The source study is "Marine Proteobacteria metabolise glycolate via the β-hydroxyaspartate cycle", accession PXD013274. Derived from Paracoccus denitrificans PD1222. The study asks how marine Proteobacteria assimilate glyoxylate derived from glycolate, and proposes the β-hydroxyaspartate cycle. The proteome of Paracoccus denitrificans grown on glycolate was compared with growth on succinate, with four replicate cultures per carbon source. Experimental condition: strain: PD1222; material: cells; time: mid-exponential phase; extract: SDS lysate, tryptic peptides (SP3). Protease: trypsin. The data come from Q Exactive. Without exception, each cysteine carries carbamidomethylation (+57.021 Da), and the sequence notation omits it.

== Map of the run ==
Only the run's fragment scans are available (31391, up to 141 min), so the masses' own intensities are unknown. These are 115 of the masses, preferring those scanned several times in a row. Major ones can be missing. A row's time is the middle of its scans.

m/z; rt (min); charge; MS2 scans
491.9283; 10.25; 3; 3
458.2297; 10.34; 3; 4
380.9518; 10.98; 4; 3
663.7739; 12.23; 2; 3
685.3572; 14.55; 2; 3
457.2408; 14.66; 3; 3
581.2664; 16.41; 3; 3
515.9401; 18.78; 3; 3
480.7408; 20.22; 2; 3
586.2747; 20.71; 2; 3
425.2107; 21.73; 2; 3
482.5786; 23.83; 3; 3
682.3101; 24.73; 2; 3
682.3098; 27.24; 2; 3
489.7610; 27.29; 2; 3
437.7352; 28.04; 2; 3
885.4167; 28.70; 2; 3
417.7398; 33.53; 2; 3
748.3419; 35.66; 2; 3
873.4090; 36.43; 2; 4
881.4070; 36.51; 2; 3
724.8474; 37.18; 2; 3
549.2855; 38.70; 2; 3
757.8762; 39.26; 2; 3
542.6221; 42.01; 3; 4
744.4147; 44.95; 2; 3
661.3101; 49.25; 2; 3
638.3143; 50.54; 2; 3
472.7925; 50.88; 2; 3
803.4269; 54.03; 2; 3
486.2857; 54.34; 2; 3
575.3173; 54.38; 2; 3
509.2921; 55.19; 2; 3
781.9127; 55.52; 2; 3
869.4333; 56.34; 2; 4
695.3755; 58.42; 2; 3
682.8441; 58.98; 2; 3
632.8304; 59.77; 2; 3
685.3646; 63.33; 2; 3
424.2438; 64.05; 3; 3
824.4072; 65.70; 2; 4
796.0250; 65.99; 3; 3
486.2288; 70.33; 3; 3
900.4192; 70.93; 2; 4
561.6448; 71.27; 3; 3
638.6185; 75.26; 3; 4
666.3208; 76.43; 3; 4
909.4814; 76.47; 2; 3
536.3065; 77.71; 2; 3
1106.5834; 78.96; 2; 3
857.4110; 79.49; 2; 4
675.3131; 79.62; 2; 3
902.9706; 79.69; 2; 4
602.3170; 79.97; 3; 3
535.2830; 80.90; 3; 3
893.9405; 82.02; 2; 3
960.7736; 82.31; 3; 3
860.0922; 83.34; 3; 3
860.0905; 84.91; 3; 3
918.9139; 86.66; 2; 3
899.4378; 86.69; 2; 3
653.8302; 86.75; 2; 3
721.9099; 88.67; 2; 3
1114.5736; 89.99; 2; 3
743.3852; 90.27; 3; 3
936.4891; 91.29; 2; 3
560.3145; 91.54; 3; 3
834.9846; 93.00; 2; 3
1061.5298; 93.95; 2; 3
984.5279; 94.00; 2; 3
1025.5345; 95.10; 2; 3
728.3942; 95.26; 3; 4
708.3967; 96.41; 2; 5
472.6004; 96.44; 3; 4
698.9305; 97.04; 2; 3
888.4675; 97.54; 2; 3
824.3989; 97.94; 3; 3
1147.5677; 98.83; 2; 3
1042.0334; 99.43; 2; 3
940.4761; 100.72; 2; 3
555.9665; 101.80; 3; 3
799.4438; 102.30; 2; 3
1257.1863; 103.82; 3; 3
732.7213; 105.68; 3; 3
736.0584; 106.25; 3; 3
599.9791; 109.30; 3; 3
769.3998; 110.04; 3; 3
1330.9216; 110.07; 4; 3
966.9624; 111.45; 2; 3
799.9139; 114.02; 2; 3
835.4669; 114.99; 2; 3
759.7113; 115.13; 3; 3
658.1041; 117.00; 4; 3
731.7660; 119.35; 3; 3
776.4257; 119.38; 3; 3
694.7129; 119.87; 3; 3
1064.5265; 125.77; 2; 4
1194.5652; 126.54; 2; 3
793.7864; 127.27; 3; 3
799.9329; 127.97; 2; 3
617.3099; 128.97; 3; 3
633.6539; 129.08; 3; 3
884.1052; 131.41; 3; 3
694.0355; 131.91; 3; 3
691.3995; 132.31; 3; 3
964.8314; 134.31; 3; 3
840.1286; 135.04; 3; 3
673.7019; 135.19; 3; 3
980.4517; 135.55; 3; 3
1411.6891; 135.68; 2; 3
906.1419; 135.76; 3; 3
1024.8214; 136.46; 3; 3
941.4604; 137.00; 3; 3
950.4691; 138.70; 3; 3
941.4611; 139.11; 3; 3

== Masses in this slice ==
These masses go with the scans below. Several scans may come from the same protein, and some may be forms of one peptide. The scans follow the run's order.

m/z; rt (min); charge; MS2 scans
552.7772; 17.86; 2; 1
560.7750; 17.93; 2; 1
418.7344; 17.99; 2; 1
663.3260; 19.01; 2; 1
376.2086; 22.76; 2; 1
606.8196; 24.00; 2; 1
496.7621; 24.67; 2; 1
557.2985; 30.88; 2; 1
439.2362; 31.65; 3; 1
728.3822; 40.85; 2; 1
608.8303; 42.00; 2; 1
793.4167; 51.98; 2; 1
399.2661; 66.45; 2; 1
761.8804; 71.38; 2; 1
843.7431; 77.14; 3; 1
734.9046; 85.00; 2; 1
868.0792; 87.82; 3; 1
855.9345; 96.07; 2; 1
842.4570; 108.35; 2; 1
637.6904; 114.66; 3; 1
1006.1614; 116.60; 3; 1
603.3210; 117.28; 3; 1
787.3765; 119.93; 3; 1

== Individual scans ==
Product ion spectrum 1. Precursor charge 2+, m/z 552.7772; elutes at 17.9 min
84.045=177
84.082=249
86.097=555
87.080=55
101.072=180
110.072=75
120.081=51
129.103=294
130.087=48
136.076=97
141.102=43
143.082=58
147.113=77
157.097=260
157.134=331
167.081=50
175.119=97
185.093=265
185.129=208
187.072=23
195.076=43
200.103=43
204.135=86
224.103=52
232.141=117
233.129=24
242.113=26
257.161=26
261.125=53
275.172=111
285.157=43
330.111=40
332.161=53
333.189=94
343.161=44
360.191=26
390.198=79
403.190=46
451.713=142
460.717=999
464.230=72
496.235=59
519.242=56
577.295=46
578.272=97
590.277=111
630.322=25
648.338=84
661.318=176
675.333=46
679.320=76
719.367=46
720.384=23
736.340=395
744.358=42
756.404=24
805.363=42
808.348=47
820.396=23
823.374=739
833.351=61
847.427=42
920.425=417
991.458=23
Peptide candidates:
#1 IAPSGTNMTGR	almost certain
Ion assignments: 86.097 is imm L/I, 157.097 is int(PS-CO), 157.134 is a2, 167.081 is int(PS-H2O), 175.119 is y1, 185.093 is int(PS), 185.129 is b2, 224.103 is int(PSG-H2O), 232.141 is y2, 242.113 is int(PSG), 333.189 is y3, 343.161 is int(PSGT), 451.713 is y9-H2O(2+), 460.717 is y9(2+), 464.230 is y4, 496.235 is y10(2+), 578.272 is y5, 679.320 is y6, 736.340 is y7, 805.363 is y8-H2O, 823.374 is y8, 920.425 is y9, 991.458 is y10
Likely co-fragmented peptide: KSTPYAAQM[Oxidation]AAEDAGK (3+), giving 147.113 is y1, 204.135 is y2, 275.172 is y3, 390.198 is y4, 519.242 is y5, 577.295 is b5, 590.277 is y6, 648.338 is b6, 661.318 is y7, 808.348 is y8, 847.427 is b8

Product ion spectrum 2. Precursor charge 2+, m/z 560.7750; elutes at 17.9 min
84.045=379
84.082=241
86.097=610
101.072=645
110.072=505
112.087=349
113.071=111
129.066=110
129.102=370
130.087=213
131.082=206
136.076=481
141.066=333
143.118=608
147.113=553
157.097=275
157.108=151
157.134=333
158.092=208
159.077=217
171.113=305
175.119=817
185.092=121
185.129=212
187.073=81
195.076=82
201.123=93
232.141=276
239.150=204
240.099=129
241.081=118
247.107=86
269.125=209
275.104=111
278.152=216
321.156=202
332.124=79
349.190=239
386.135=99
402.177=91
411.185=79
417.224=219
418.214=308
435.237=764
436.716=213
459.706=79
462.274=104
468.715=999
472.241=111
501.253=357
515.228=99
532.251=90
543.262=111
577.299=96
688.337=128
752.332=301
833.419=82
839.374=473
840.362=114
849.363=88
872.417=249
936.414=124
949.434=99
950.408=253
Compared with scan 1, this peptide measures about 16.00 Da heavier. The peaks in common include scan 1's b2, y1 and y2. Shifted by that mass, divided by the ion's charge: that scan's y7 to 752.332, y8 to 839.374, y9 to 936.414, y9(2+) to 468.715.
Peptide candidates:
#1 IAPSGTNM[Oxidation]TGR	almost certain
Ion assignments: 86.097 is imm L/I, 112.087 is imm R-NH3, 157.108 is y1-H2O, 157.134 is a2, 158.092 is y1-NH3, 175.119 is y1, 185.129 is b2, 232.141 is y2, 411.185 is y8-H2O(2+), 436.716 is y9-CH4SO(2+), 459.706 is y9-H2O(2+), 468.715 is y9(2+), 688.337 is y7-CH4SO, 752.332 is y7, 839.374 is y8, 936.414 is y9

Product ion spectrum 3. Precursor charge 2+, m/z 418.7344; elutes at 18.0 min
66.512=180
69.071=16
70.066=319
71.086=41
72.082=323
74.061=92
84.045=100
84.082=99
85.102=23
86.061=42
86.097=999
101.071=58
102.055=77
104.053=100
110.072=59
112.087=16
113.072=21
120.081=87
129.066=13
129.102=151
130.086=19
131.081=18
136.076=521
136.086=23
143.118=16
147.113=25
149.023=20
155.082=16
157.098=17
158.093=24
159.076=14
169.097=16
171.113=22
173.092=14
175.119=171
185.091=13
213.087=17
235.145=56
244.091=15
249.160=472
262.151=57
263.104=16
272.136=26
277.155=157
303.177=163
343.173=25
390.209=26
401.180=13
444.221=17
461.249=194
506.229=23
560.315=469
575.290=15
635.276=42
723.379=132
Peptide candidates:
#1 IYVATNR	almost certain
Ion assignments: 72.082 is imm V, 74.061 is imm T, 86.097 is imm L/I, 112.087 is imm R-NH3, 136.076 is imm Y, 143.118 is int(VA-CO), 155.082 is int(AT-H2O), 158.093 is y1-NH3, 171.113 is int(VA), 173.092 is int(AT), 175.119 is y1, 249.160 is a2, 272.136 is y2-NH3, 277.155 is b2, 390.209 is y3, 444.221 is y4-NH3, 461.249 is y4, 560.315 is y5, 723.379 is y6

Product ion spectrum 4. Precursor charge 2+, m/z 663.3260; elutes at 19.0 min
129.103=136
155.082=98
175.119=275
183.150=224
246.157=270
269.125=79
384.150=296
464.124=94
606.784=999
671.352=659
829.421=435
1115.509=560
Peptide candidates:
#1 LPGGGDSAPQAEAR	highly likely
Ion assignments: 155.082 is int(PG), 175.119 is y1, 183.150 is a2, 246.157 is y2, 269.125 is int(PGGG), 384.150 is int(PGGGD), 606.784 is y13(2+), 671.352 is y6, 829.421 is y8, 1115.509 is y12

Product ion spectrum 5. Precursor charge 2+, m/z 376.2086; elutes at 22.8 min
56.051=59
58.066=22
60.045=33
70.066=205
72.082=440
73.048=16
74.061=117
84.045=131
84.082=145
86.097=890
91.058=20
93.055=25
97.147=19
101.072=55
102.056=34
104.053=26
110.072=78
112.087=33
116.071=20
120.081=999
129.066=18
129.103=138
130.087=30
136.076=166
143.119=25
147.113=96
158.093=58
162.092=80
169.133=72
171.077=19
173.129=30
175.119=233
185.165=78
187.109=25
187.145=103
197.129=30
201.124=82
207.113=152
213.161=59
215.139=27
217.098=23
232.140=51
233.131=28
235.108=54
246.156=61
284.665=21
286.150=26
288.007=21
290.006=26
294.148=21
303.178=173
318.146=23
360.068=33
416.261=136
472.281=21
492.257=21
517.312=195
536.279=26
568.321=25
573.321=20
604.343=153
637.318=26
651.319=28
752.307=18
Peptide candidates:
#1 FSTLAGR	almost certain
Ion assignments: 60.045 is imm S, 74.061 is imm T, 86.097 is imm L/I, 101.072 is int(AG-CO), 112.087 is imm R-NH3, 120.081 is imm F, 129.066 is int(AG), 158.093 is y1-NH3, 175.119 is y1, 187.145 is int(TL-CO), 197.129 is int(TL-H2O), 207.113 is a2, 215.139 is int(TL), 217.098 is b2-H2O, 232.140 is y2, 235.108 is b2, 286.150 is y3-NH3, 303.178 is y3, 318.146 is b3-H2O, 416.261 is y4, 517.312 is y5, 604.343 is y6

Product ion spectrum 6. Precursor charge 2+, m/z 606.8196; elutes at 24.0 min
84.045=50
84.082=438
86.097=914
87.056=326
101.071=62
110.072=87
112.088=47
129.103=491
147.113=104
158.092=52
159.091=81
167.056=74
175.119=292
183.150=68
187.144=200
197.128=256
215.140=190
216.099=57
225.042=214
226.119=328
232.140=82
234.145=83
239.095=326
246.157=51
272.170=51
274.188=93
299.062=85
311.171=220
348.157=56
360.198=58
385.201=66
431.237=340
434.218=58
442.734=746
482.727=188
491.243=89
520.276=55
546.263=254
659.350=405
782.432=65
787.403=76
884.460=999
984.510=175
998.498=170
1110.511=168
Peptide candidates:
#1 LTNPQLDAQGR	almost certain
Ion assignments: 84.045 is imm Q-NH3, 86.097 is imm L/I, 87.056 is imm N, 101.071 is imm Q, 112.088 is imm R-NH3, 158.092 is y1-NH3, 175.119 is y1, 187.144 is a2, 197.128 is b2-H2O, 215.140 is b2, 216.099 is int(TN), 226.119 is int(PQ), 232.140 is y2, 311.171 is b3-H2O, 360.198 is y3, 385.201 is y7-H2O(2+), 431.237 is y4, 434.218 is y8-NH3(2+), 442.734 is y8(2+), 491.243 is y9-NH3(2+), 546.263 is y5, 659.350 is y6, 787.403 is y7, 884.460 is y8, 998.498 is y9

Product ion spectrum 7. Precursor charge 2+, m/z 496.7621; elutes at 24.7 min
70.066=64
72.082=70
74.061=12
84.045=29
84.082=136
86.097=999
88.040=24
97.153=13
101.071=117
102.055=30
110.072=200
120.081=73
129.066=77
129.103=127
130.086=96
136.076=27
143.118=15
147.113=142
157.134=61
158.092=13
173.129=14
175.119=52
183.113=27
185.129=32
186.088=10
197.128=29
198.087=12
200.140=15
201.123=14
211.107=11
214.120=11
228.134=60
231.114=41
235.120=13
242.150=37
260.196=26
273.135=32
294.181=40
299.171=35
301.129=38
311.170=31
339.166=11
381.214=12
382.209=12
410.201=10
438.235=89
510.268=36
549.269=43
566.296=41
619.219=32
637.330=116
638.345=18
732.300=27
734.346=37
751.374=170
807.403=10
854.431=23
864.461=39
Peptide candidates:
#1 GALNAQGSFK	almost certain
Ion assignments: 84.045 is imm Q-NH3, 84.082 is imm K-NH3, 86.097 is imm L/I, 101.071 is a2, 120.081 is imm F, 129.066 is b2, 129.103 is y1-H2O, 130.086 is y1-NH3, 147.113 is y1, 157.134 is int(AL-CO), 158.092 is int(NA-CO), 185.129 is int(AL), 186.088 is int(NA), 200.140 is int(LN-CO), 228.134 is int(LN), 242.150 is b3, 294.181 is y2, 299.171 is int(ALN), 339.166 is b4-NH3, 381.214 is y3, 410.201 is b5-NH3, 438.235 is y4, 549.269 is y5-NH3, 566.296 is y5, 637.330 is y6, 734.346 is y7-NH3, 751.374 is y7, 864.461 is y8

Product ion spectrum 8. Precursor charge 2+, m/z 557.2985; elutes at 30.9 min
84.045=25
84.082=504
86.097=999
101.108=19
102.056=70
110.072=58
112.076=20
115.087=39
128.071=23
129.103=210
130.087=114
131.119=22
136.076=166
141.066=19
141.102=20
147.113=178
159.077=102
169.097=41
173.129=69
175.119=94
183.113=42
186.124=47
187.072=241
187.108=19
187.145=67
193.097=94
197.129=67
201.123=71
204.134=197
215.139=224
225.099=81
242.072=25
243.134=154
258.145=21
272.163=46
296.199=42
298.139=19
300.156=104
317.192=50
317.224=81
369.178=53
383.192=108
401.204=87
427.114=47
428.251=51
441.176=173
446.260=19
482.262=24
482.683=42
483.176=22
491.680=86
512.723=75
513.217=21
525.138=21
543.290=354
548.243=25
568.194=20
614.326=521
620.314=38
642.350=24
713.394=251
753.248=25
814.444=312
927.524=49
Peptide candidates:
#1 GEITVAPEAAR	almost certain
Ion assignments: 84.045 is imm E-H2O, 86.097 is imm L/I, 102.056 is imm E, 141.102 is int(AP-CO), 159.077 is a2, 169.097 is int(AP), 173.129 is int(TV-CO), 175.119 is y1, 183.113 is int(TV-H2O), 187.072 is b2, 187.145 is int(IT-CO), 197.129 is int(IT-H2O), 201.123 is int(TV), 215.139 is int(IT), 243.134 is int(EI), 272.163 is a3, 298.139 is int(APE), 300.156 is b3, 317.192 is y3, 369.178 is int(APEA), 383.192 is b4-H2O, 401.204 is b4, 482.262 is b5-H2O, 543.290 is y5, 614.326 is y6, 713.394 is y7, 814.444 is y8, 927.524 is y9

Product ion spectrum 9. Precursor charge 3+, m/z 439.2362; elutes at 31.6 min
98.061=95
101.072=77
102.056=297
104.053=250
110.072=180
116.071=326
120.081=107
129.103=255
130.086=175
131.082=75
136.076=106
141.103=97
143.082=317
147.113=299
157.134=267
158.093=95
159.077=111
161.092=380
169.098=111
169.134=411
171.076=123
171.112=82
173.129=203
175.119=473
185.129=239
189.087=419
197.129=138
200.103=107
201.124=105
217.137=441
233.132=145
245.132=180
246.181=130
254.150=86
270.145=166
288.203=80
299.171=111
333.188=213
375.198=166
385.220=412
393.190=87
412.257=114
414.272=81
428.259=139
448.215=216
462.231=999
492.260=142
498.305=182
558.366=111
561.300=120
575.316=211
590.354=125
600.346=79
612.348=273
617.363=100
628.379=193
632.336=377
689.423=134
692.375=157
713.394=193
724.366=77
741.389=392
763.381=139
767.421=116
Peptide candidates:
#1 RVEINELSAER	almost certain
Ion assignments: 102.056 is imm E, 158.093 is y1-NH3, 175.119 is y1, 375.198 is y3, 385.220 is b3, 462.231 is y4, 498.305 is b4, 575.316 is y5, 612.348 is b5, 713.394 is a6, 724.366 is b6-NH3, 741.389 is b6

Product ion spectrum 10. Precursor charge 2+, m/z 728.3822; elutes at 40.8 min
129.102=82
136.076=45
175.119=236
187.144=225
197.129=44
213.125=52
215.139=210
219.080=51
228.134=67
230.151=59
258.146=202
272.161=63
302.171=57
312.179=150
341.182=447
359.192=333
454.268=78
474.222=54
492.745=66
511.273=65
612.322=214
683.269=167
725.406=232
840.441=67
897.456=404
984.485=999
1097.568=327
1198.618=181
Peptide candidates:
#1 SGITLSGDITAQHR	almost certain
Ion assignments: 175.119 is y1, 187.144 is int(IT-CO), 197.129 is int(IT-H2O), 215.139 is int(IT), 230.151 is a3, 258.146 is b3, 272.161 is int(GIT), 302.171 is int(TLS), 312.179 is y2, 341.182 is b4-H2O, 359.192 is b4, 454.268 is b5-H2O, 492.745 is y9(2+), 511.273 is y4, 612.322 is y5, 725.406 is y6, 840.441 is y7, 897.456 is y8, 984.485 is y9, 1097.568 is y10, 1198.618 is y11

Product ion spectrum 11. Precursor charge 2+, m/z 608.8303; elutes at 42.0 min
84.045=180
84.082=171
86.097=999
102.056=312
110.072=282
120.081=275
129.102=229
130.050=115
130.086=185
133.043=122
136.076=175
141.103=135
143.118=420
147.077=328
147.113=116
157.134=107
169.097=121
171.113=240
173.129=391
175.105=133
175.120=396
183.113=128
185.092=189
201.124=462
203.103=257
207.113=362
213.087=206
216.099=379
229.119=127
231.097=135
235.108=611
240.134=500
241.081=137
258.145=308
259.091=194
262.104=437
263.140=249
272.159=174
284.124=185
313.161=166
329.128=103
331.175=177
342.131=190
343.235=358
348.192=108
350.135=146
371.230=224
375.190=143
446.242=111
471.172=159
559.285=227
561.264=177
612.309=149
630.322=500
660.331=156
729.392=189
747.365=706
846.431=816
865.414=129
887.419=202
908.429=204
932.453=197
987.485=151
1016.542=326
Peptide candidates:
#1 VTGIVSVDAAER	almost certain
Ion assignments: 84.045 is imm E-H2O, 86.097 is imm L/I, 102.056 is imm E, 173.129 is a2, 175.120 is y1, 183.113 is b2-H2O, 201.124 is b2, 240.134 is b3-H2O, 258.145 is b3, 272.159 is int(TGI), 343.235 is a4, 371.230 is b4, 446.242 is y4, 561.264 is y5, 660.331 is y6, 747.365 is y7, 846.431 is y8, 1016.542 is y10

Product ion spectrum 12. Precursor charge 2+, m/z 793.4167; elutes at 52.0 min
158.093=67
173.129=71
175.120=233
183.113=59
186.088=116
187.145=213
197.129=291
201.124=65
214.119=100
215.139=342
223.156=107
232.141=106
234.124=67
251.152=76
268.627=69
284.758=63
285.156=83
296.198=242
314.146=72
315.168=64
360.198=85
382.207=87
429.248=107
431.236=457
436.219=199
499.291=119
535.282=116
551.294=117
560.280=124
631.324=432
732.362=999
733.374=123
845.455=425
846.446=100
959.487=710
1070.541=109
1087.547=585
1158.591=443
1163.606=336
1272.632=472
Peptide candidates:
#1 LTVNAQNLTAEAQGR	almost certain
Ion assignments: 158.093 is y1-NH3, 173.129 is int(TV-CO), 175.120 is y1, 183.113 is int(TV-H2O), 186.088 is int(NA), 187.145 is a2, 197.129 is b2-H2O, 201.124 is int(TV), 214.119 is int(VN), 215.139 is b2, 232.141 is y2, 285.156 is int(VNA), 296.198 is b3-H2O, 314.146 is int(NAQ), 315.168 is int(TVN), 360.198 is y3, 431.236 is y4, 499.291 is b5, 535.282 is y10-H2O(2+), 560.280 is y5, 631.324 is y6, 732.362 is y7, 845.455 is y8, 959.487 is y9, 1070.541 is y10-NH3, 1087.547 is y10, 1158.591 is y11, 1272.632 is y12

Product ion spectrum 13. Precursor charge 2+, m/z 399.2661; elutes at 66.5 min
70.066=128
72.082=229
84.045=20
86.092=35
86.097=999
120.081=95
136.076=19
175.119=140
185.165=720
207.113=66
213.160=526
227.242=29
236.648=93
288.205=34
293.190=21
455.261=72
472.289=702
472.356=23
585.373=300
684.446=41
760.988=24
Peptide candidates:
#1 LVIPSLR	almost certain
Ion assignments: 70.066 is imm P, 72.082 is imm V, 86.097 is imm L/I, 175.119 is y1, 185.165 is a2, 213.160 is b2, 236.648 is y4(2+), 288.205 is y2, 293.190 is y5(2+), 455.261 is y4-NH3, 472.289 is y4, 585.373 is y5, 684.446 is y6

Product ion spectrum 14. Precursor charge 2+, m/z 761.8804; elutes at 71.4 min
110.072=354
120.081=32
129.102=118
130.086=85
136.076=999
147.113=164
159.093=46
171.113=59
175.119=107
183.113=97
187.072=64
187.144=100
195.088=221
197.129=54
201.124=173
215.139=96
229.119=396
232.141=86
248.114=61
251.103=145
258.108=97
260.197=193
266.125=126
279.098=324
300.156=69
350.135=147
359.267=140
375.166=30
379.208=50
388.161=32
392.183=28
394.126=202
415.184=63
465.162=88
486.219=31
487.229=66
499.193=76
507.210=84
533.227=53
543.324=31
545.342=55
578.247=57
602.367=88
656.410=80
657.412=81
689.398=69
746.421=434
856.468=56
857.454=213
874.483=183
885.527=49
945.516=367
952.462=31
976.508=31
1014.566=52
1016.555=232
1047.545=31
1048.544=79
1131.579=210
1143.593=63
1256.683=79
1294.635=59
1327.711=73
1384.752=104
Peptide candidates:
#1 LDYDAAQGSGWVLK	almost certain
Ion assignments: 129.102 is y1-H2O, 130.086 is y1-NH3, 136.076 is imm Y, 147.113 is y1, 159.093 is imm W, 187.072 is int(DA), 201.124 is a2, 229.119 is b2, 251.103 is int(DY-CO), 258.108 is int(DAA), 260.197 is y2, 279.098 is int(DY), 350.135 is int(YDA), 359.267 is y3, 388.161 is int(GSGW), 392.183 is b3, 394.126 is int(DYD), 465.162 is int(DYDA), 507.210 is b4, 545.342 is y4, 578.247 is b5, 602.367 is y5, 689.398 is y6, 746.421 is y7, 856.468 is y8-H2O, 857.454 is y8-NH3, 874.483 is y8, 945.516 is y9, 1016.555 is y10, 1131.579 is y11, 1294.635 is y12

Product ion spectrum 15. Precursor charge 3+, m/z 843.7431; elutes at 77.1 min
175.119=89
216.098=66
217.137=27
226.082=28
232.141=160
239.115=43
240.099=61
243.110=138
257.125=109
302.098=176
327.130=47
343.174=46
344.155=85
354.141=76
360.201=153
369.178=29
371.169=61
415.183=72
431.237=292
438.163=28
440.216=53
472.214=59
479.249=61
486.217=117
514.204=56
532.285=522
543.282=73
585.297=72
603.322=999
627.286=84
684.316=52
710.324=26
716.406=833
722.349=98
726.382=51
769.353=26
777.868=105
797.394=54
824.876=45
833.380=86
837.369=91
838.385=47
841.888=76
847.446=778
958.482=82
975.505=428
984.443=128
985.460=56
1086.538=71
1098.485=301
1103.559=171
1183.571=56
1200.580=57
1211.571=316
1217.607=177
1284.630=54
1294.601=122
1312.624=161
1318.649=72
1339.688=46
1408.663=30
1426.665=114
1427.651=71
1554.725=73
Peptide candidates:
#1 GDEIAVHDFNLTNQQMLATAQGR	almost certain
Ion assignments: 175.119 is y1, 216.098 is int(TN), 232.141 is y2, 243.110 is int(NQ), 257.125 is int(QQ), 302.098 is b3, 343.174 is y3-NH3, 344.155 is int(TNQ), 360.201 is y3, 371.169 is int(NQQ), 415.183 is b4, 431.237 is y4, 472.214 is int(TNQQ), 479.249 is y9-H2O(2+), 486.217 is b5, 514.204 is int(HDFN), 532.285 is y5, 543.282 is y10-H2O(2+), 603.322 is y6, 716.406 is y7, 722.349 is b7, 769.353 is b14-NH3(2+), 777.868 is b14(2+), 833.380 is b15-NH3(2+), 837.369 is b8, 841.888 is b15(2+), 847.446 is y8, 958.482 is y9-NH3, 975.505 is y9, 984.443 is b9, 1086.538 is y10-NH3, 1098.485 is b10, 1103.559 is y10, 1183.571 is a11, 1200.580 is y11-NH3, 1211.571 is b11, 1217.607 is y11, 1284.630 is a12, 1294.601 is b12-H2O, 1312.624 is b12, 1318.649 is y12, 1408.663 is b13-H2O, 1426.665 is b13, 1554.725 is b14

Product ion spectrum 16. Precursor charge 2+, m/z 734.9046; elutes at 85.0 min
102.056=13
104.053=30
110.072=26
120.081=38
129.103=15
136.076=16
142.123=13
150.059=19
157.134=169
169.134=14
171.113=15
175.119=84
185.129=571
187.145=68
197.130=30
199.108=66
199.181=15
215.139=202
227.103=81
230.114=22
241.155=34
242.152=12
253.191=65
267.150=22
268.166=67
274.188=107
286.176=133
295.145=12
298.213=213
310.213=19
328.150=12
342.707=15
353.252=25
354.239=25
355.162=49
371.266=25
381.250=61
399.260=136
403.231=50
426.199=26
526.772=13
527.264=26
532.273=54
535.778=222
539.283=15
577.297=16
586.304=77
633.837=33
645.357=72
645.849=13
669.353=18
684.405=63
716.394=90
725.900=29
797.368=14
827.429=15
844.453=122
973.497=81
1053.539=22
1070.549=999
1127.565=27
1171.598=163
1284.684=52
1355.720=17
Peptide candidates:
#1 IALTPEQALEEVR	almost certain
Ion assignments: 102.056 is imm E, 157.134 is a2, 171.113 is int(TP-CO), 175.119 is y1, 185.129 is b2, 187.145 is int(LT-CO), 197.130 is int(LT-H2O), 199.108 is int(TP), 215.139 is int(LT), 227.103 is int(PE), 268.166 is int(ALT-H2O), 274.188 is y2, 286.176 is int(ALT), 298.213 is b3, 328.150 is int(TPE), 355.162 is int(PEQ), 371.266 is a4, 381.250 is b4-H2O, 399.260 is b4, 403.231 is y3, 426.199 is int(PEQA), 526.772 is y9-H2O(2+), 527.264 is y9-NH3(2+), 532.273 is y4, 535.778 is y9(2+), 539.283 is int(PEQAL), 577.297 is y10-H2O(2+), 586.304 is y10(2+), 633.837 is y11-H2O(2+), 645.357 is y5, 669.353 is y12-H2O(2+), 716.394 is y6, 725.900 is p-H2O(2+), 827.429 is y7-NH3, 844.453 is y7, 973.497 is y8, 1070.549 is y9, 1171.598 is y10, 1284.684 is y11, 1355.720 is y12

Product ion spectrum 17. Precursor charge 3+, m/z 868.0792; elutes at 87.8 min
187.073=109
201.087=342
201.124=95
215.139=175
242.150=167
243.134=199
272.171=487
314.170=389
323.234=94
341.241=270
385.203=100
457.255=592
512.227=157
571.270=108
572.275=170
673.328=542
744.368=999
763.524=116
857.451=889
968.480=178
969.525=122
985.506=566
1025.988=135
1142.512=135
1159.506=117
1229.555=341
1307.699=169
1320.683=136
Peptide candidates:
#1 AEIAGEGPMSDFNANIQLATDGQPR	highly likely
Ion assignments: 187.073 is int(GE), 201.087 is b2, 215.139 is int(EI-CO), 242.150 is int(IQ), 243.134 is int(EI), 272.171 is y2, 314.170 is b3, 385.203 is b4, 457.255 is y4, 571.270 is b6, 572.275 is y5, 673.328 is y6, 744.368 is y7, 857.451 is y8, 968.480 is y9-NH3, 985.506 is y9

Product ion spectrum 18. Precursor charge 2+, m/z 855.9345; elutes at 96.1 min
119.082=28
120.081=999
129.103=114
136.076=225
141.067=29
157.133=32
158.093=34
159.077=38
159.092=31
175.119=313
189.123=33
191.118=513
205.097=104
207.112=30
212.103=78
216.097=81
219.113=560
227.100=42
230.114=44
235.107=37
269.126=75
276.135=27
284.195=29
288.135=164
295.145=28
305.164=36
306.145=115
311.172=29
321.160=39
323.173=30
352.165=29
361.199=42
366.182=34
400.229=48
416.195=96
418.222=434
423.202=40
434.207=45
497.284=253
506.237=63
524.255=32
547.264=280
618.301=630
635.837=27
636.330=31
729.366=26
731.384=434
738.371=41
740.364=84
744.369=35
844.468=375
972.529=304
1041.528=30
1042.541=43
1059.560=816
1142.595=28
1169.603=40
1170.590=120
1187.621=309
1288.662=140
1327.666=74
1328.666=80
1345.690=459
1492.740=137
Peptide candidates:
#1 AFFGTQSQLLAEGWR	almost certain
Ion assignments: 120.081 is imm F, 141.067 is int(GT-H2O), 158.093 is y1-NH3, 159.077 is int(GT), 159.092 is imm W, 175.119 is y1, 191.118 is a2, 205.097 is int(FG), 212.103 is int(TQ-H2O), 216.097 is int(QS), 219.113 is b2, 230.114 is int(TQ), 288.135 is int(FGT-H2O), 295.145 is int(FF), 306.145 is int(FGT), 352.165 is int(FFG), 361.199 is y2, 366.182 is b3, 418.222 is y3, 423.202 is b4, 434.207 is int(FGTQ), 506.237 is b5-H2O, 524.255 is b5, 547.264 is y4, 618.301 is y5, 635.837 is y11-H2O(2+), 636.330 is y11-NH3(2+), 731.384 is y6, 738.371 is y13-NH3(2+), 844.468 is y7, 972.529 is y8, 1042.541 is y9-NH3, 1059.560 is y9, 1169.603 is y10-H2O, 1170.590 is y10-NH3, 1187.621 is y10, 1288.662 is y11, 1328.666 is y12-NH3, 1345.690 is y12

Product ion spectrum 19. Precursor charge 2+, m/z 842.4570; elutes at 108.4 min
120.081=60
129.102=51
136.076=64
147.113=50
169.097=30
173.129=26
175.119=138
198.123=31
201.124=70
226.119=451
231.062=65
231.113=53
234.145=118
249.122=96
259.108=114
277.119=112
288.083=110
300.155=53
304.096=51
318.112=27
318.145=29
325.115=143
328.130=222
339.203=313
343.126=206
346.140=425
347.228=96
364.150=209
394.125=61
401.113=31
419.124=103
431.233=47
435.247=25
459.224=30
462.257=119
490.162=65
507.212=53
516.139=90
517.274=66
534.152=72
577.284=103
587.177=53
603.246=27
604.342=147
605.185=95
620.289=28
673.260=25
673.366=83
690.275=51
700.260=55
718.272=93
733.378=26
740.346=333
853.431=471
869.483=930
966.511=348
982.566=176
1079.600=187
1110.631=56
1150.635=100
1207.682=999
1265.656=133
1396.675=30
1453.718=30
Peptide candidates:
#1 EFSLPQLPVGVNIDR	almost certain
Ion assignments: 120.081 is imm F, 173.129 is int(SL-CO), 175.119 is y1, 198.123 is int(PQ-CO), 201.124 is int(SL), 226.119 is int(PQ), 249.122 is a2, 259.108 is b2-H2O, 277.119 is b2, 339.203 is int(LPQ), 346.140 is b3-H2O, 364.150 is b3, 435.247 is y8(2+), 459.224 is b4-H2O, 517.274 is y4, 604.342 is y11(2+), 673.366 is y6, 869.483 is y8, 982.566 is y9, 1110.631 is y10, 1207.682 is y11

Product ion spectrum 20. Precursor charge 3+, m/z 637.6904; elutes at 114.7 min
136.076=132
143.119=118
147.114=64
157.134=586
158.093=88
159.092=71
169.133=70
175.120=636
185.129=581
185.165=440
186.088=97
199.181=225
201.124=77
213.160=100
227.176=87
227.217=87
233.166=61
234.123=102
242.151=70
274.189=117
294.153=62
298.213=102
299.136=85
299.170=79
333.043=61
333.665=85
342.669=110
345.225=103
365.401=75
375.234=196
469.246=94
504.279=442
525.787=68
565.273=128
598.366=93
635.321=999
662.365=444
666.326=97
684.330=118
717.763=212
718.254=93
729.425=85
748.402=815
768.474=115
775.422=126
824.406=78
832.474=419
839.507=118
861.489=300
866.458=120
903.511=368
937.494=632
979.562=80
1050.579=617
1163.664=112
Peptide candidates:
#1 AILVGHSMGALLLMESLR	almost certain
Ion assignments: 157.134 is a2, 158.093 is y1-NH3, 175.120 is y1, 185.129 is b2, 185.165 is int(LV-CO), 199.181 is int(IL-CO), 201.124 is int(SL), 213.160 is int(LV), 227.176 is int(IL), 242.151 is int(GAL), 298.213 is b3, 375.234 is y3, 469.246 is b10(2+), 504.279 is y4, 635.321 is y5, 748.402 is y6, 861.489 is y7, 866.458 is b9, 937.494 is b10, 1050.579 is b11, 1163.664 is b12

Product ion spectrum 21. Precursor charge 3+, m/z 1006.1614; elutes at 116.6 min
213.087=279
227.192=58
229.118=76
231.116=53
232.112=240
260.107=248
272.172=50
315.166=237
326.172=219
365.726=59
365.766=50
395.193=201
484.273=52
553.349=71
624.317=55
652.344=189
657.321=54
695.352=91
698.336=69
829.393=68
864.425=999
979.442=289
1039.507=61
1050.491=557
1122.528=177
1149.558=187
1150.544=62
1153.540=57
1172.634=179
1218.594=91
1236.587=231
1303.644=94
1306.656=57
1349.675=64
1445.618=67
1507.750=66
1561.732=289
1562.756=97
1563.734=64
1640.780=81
Peptide candidates:
#1 LDSYSSTLTATIAMPDLSVADPDFSGSVR	highly likely
Ion assignments: 213.087 is int(PD), 229.118 is b2, 326.172 is int(PDL), 652.344 is y6, 864.425 is y8, 979.442 is y9, 1039.507 is b10, 1050.491 is y10, 1122.528 is b11-H2O, 1149.558 is y11, 1218.594 is y12-H2O, 1236.587 is y12, 1306.656 is b13-H2O, 1349.675 is y13

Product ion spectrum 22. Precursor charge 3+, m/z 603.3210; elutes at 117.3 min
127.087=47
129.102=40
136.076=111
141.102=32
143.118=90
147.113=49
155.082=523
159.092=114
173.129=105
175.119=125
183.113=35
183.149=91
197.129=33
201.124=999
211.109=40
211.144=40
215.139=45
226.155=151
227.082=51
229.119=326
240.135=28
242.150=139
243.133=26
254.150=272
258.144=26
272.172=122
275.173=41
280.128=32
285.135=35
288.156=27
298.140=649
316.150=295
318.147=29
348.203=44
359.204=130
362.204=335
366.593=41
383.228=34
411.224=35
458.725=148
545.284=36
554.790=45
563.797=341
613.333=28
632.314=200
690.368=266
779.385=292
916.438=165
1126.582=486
Peptide candidates:
#1 DLSLPGVPLHFSWPSR	almost certain
Ion assignments: 127.087 is int(PG-CO), 155.082 is int(PG), 159.092 is imm W, 175.119 is y1, 183.149 is int(LP-CO), 197.129 is int(VP), 201.124 is a2, 211.109 is b2-H2O, 211.144 is int(LP), 229.119 is b2, 254.150 is int(PGV), 285.135 is int(HF), 288.156 is a3, 298.140 is b3-H2O, 316.150 is b3, 348.203 is int(PLH), 359.204 is y3, 411.224 is b4-H2O, 458.725 is y7(2+), 545.284 is y4, 554.790 is y9-H2O(2+), 563.797 is y9(2+), 613.333 is y10(2+), 632.314 is y5, 690.368 is y12(2+), 779.385 is y6, 916.438 is y7, 1126.582 is y9

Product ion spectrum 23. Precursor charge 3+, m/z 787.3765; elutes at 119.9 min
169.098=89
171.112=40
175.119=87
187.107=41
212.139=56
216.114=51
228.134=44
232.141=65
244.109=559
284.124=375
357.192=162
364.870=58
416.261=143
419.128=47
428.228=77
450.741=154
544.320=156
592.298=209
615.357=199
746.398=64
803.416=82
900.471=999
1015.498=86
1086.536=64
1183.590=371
Peptide candidates:
#1 GWIAFGMDDLAPADPGMAQALGR	almost certain
Ion assignments: 169.098 is int(AP), 171.112 is int(LG), 175.119 is y1, 216.114 is a2, 232.141 is y2, 244.109 is b2, 284.124 is int(PAD), 357.192 is b3, 416.261 is y4, 428.228 is b4, 450.741 is y9(2+), 544.320 is y5, 592.298 is y12(2+), 615.357 is y6, 746.398 is y7, 803.416 is y8, 900.471 is y9, 1015.498 is y10, 1086.536 is y11, 1183.590 is y12

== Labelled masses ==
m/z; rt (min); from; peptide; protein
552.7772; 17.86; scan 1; IAPSGTNMTGR; Translocation and assembly module TamB C-terminal domain-containing protein (A1B5H1)
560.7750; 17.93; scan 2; IAPSGTNM[Oxidation]TGR; Translocation and assembly module TamB C-terminal domain-containing protein (A1B5H1)
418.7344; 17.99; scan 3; IYVATNR; Alpha/beta fold hydrolase (A1B5S8)
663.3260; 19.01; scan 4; LPGGGDSAPQAEAR; Translocation and assembly module TamB C-terminal domain-containing protein (A1B5H1)
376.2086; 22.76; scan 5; FSTLAGR; Translocation and assembly module TamB C-terminal domain-containing protein (A1B5H1)
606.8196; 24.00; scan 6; LTNPQLDAQGR; Translocation and assembly module TamB C-terminal domain-containing protein (A1B5H1)
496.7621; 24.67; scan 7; GALNAQGSFK; Translocation and assembly module TamB C-terminal domain-containing protein (A1B5H1)
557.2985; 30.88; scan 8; GEITVAPEAAR; Alpha/beta fold hydrolase (A1B5S8)
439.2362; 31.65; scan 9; RVEINELSAER; Translocation and assembly module TamB C-terminal domain-containing protein (A1B5H1)
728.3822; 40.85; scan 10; SGITLSGDITAQHR; Translocation and assembly module TamB C-terminal domain-containing protein (A1B5H1)
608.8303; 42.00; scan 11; VTGIVSVDAAER; Translocation and assembly module TamB C-terminal domain-containing protein (A1B5H1)
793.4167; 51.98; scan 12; LTVNAQNLTAEAQGR; Translocation and assembly module TamB C-terminal domain-containing protein (A1B5H1)
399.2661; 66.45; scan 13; LVIPSLR; Translocation and assembly module TamB C-terminal domain-containing protein (A1B5H1)
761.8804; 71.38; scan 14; LDYDAAQGSGWVLK; Translocation and assembly module TamB C-terminal domain-containing protein (A1B5H1)
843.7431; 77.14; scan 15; GDEIAVHDFNLTNQQMLATAQGR; Translocation and assembly module TamB C-terminal domain-containing protein (A1B5H1)
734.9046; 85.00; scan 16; IALTPEQALEEVR; Translocation and assembly module TamB C-terminal domain-containing protein (A1B5H1)
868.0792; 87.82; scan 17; AEIAGEGPMSDFNANIQLATDGQPR; Translocation and assembly module TamB C-terminal domain-containing protein (A1B5H1)
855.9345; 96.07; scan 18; AFFGTQSQLLAEGWR; Translocation and assembly module TamB C-terminal domain-containing protein (A1B5H1)
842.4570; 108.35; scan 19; EFSLPQLPVGVNIDR; Translocation and assembly module TamB C-terminal domain-containing protein (A1B5H1)
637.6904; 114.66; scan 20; AILVGHSMGALLLMESLR; Alpha/beta fold hydrolase (A1B5S8)
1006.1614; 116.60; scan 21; LDSYSSTLTATIAMPDLSVADPDFSGSVR; Translocation and assembly module TamB C-terminal domain-containing protein (A1B5H1)
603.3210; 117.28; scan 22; DLSLPGVPLHFSWPSR; Alpha/beta fold hydrolase (A1B5S8)
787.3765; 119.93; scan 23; GWIAFGMDDLAPADPGMAQALGR; Translocation and assembly module TamB C-terminal domain-containing protein (A1B5H1)

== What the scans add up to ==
- Scans 1, 2, 4, 5, 6, 7, 9, 10, 11, 12, 13, 14, 15, 16, 17, 18, 19, 21 and 23: 18 peptides of Translocation and assembly module TamB C-terminal domain-containing protein (Pden_2678, A1B5H1). These scans cover residues 103-113, 119-147, 236-272, 298-312, 318-324, 382-395, 419-454, 495-508, 513-519, 584-627, 685-695, 774-807 and 822-831 of its 1501 residues.
- Scans 3, 8, 20 and 22: 4 peptides of Alpha/beta fold hydrolase (Pden_2788, A1B5S8). These scans cover residues 20-30, 37-43, 142-157 and 192-209 of its 357 residues.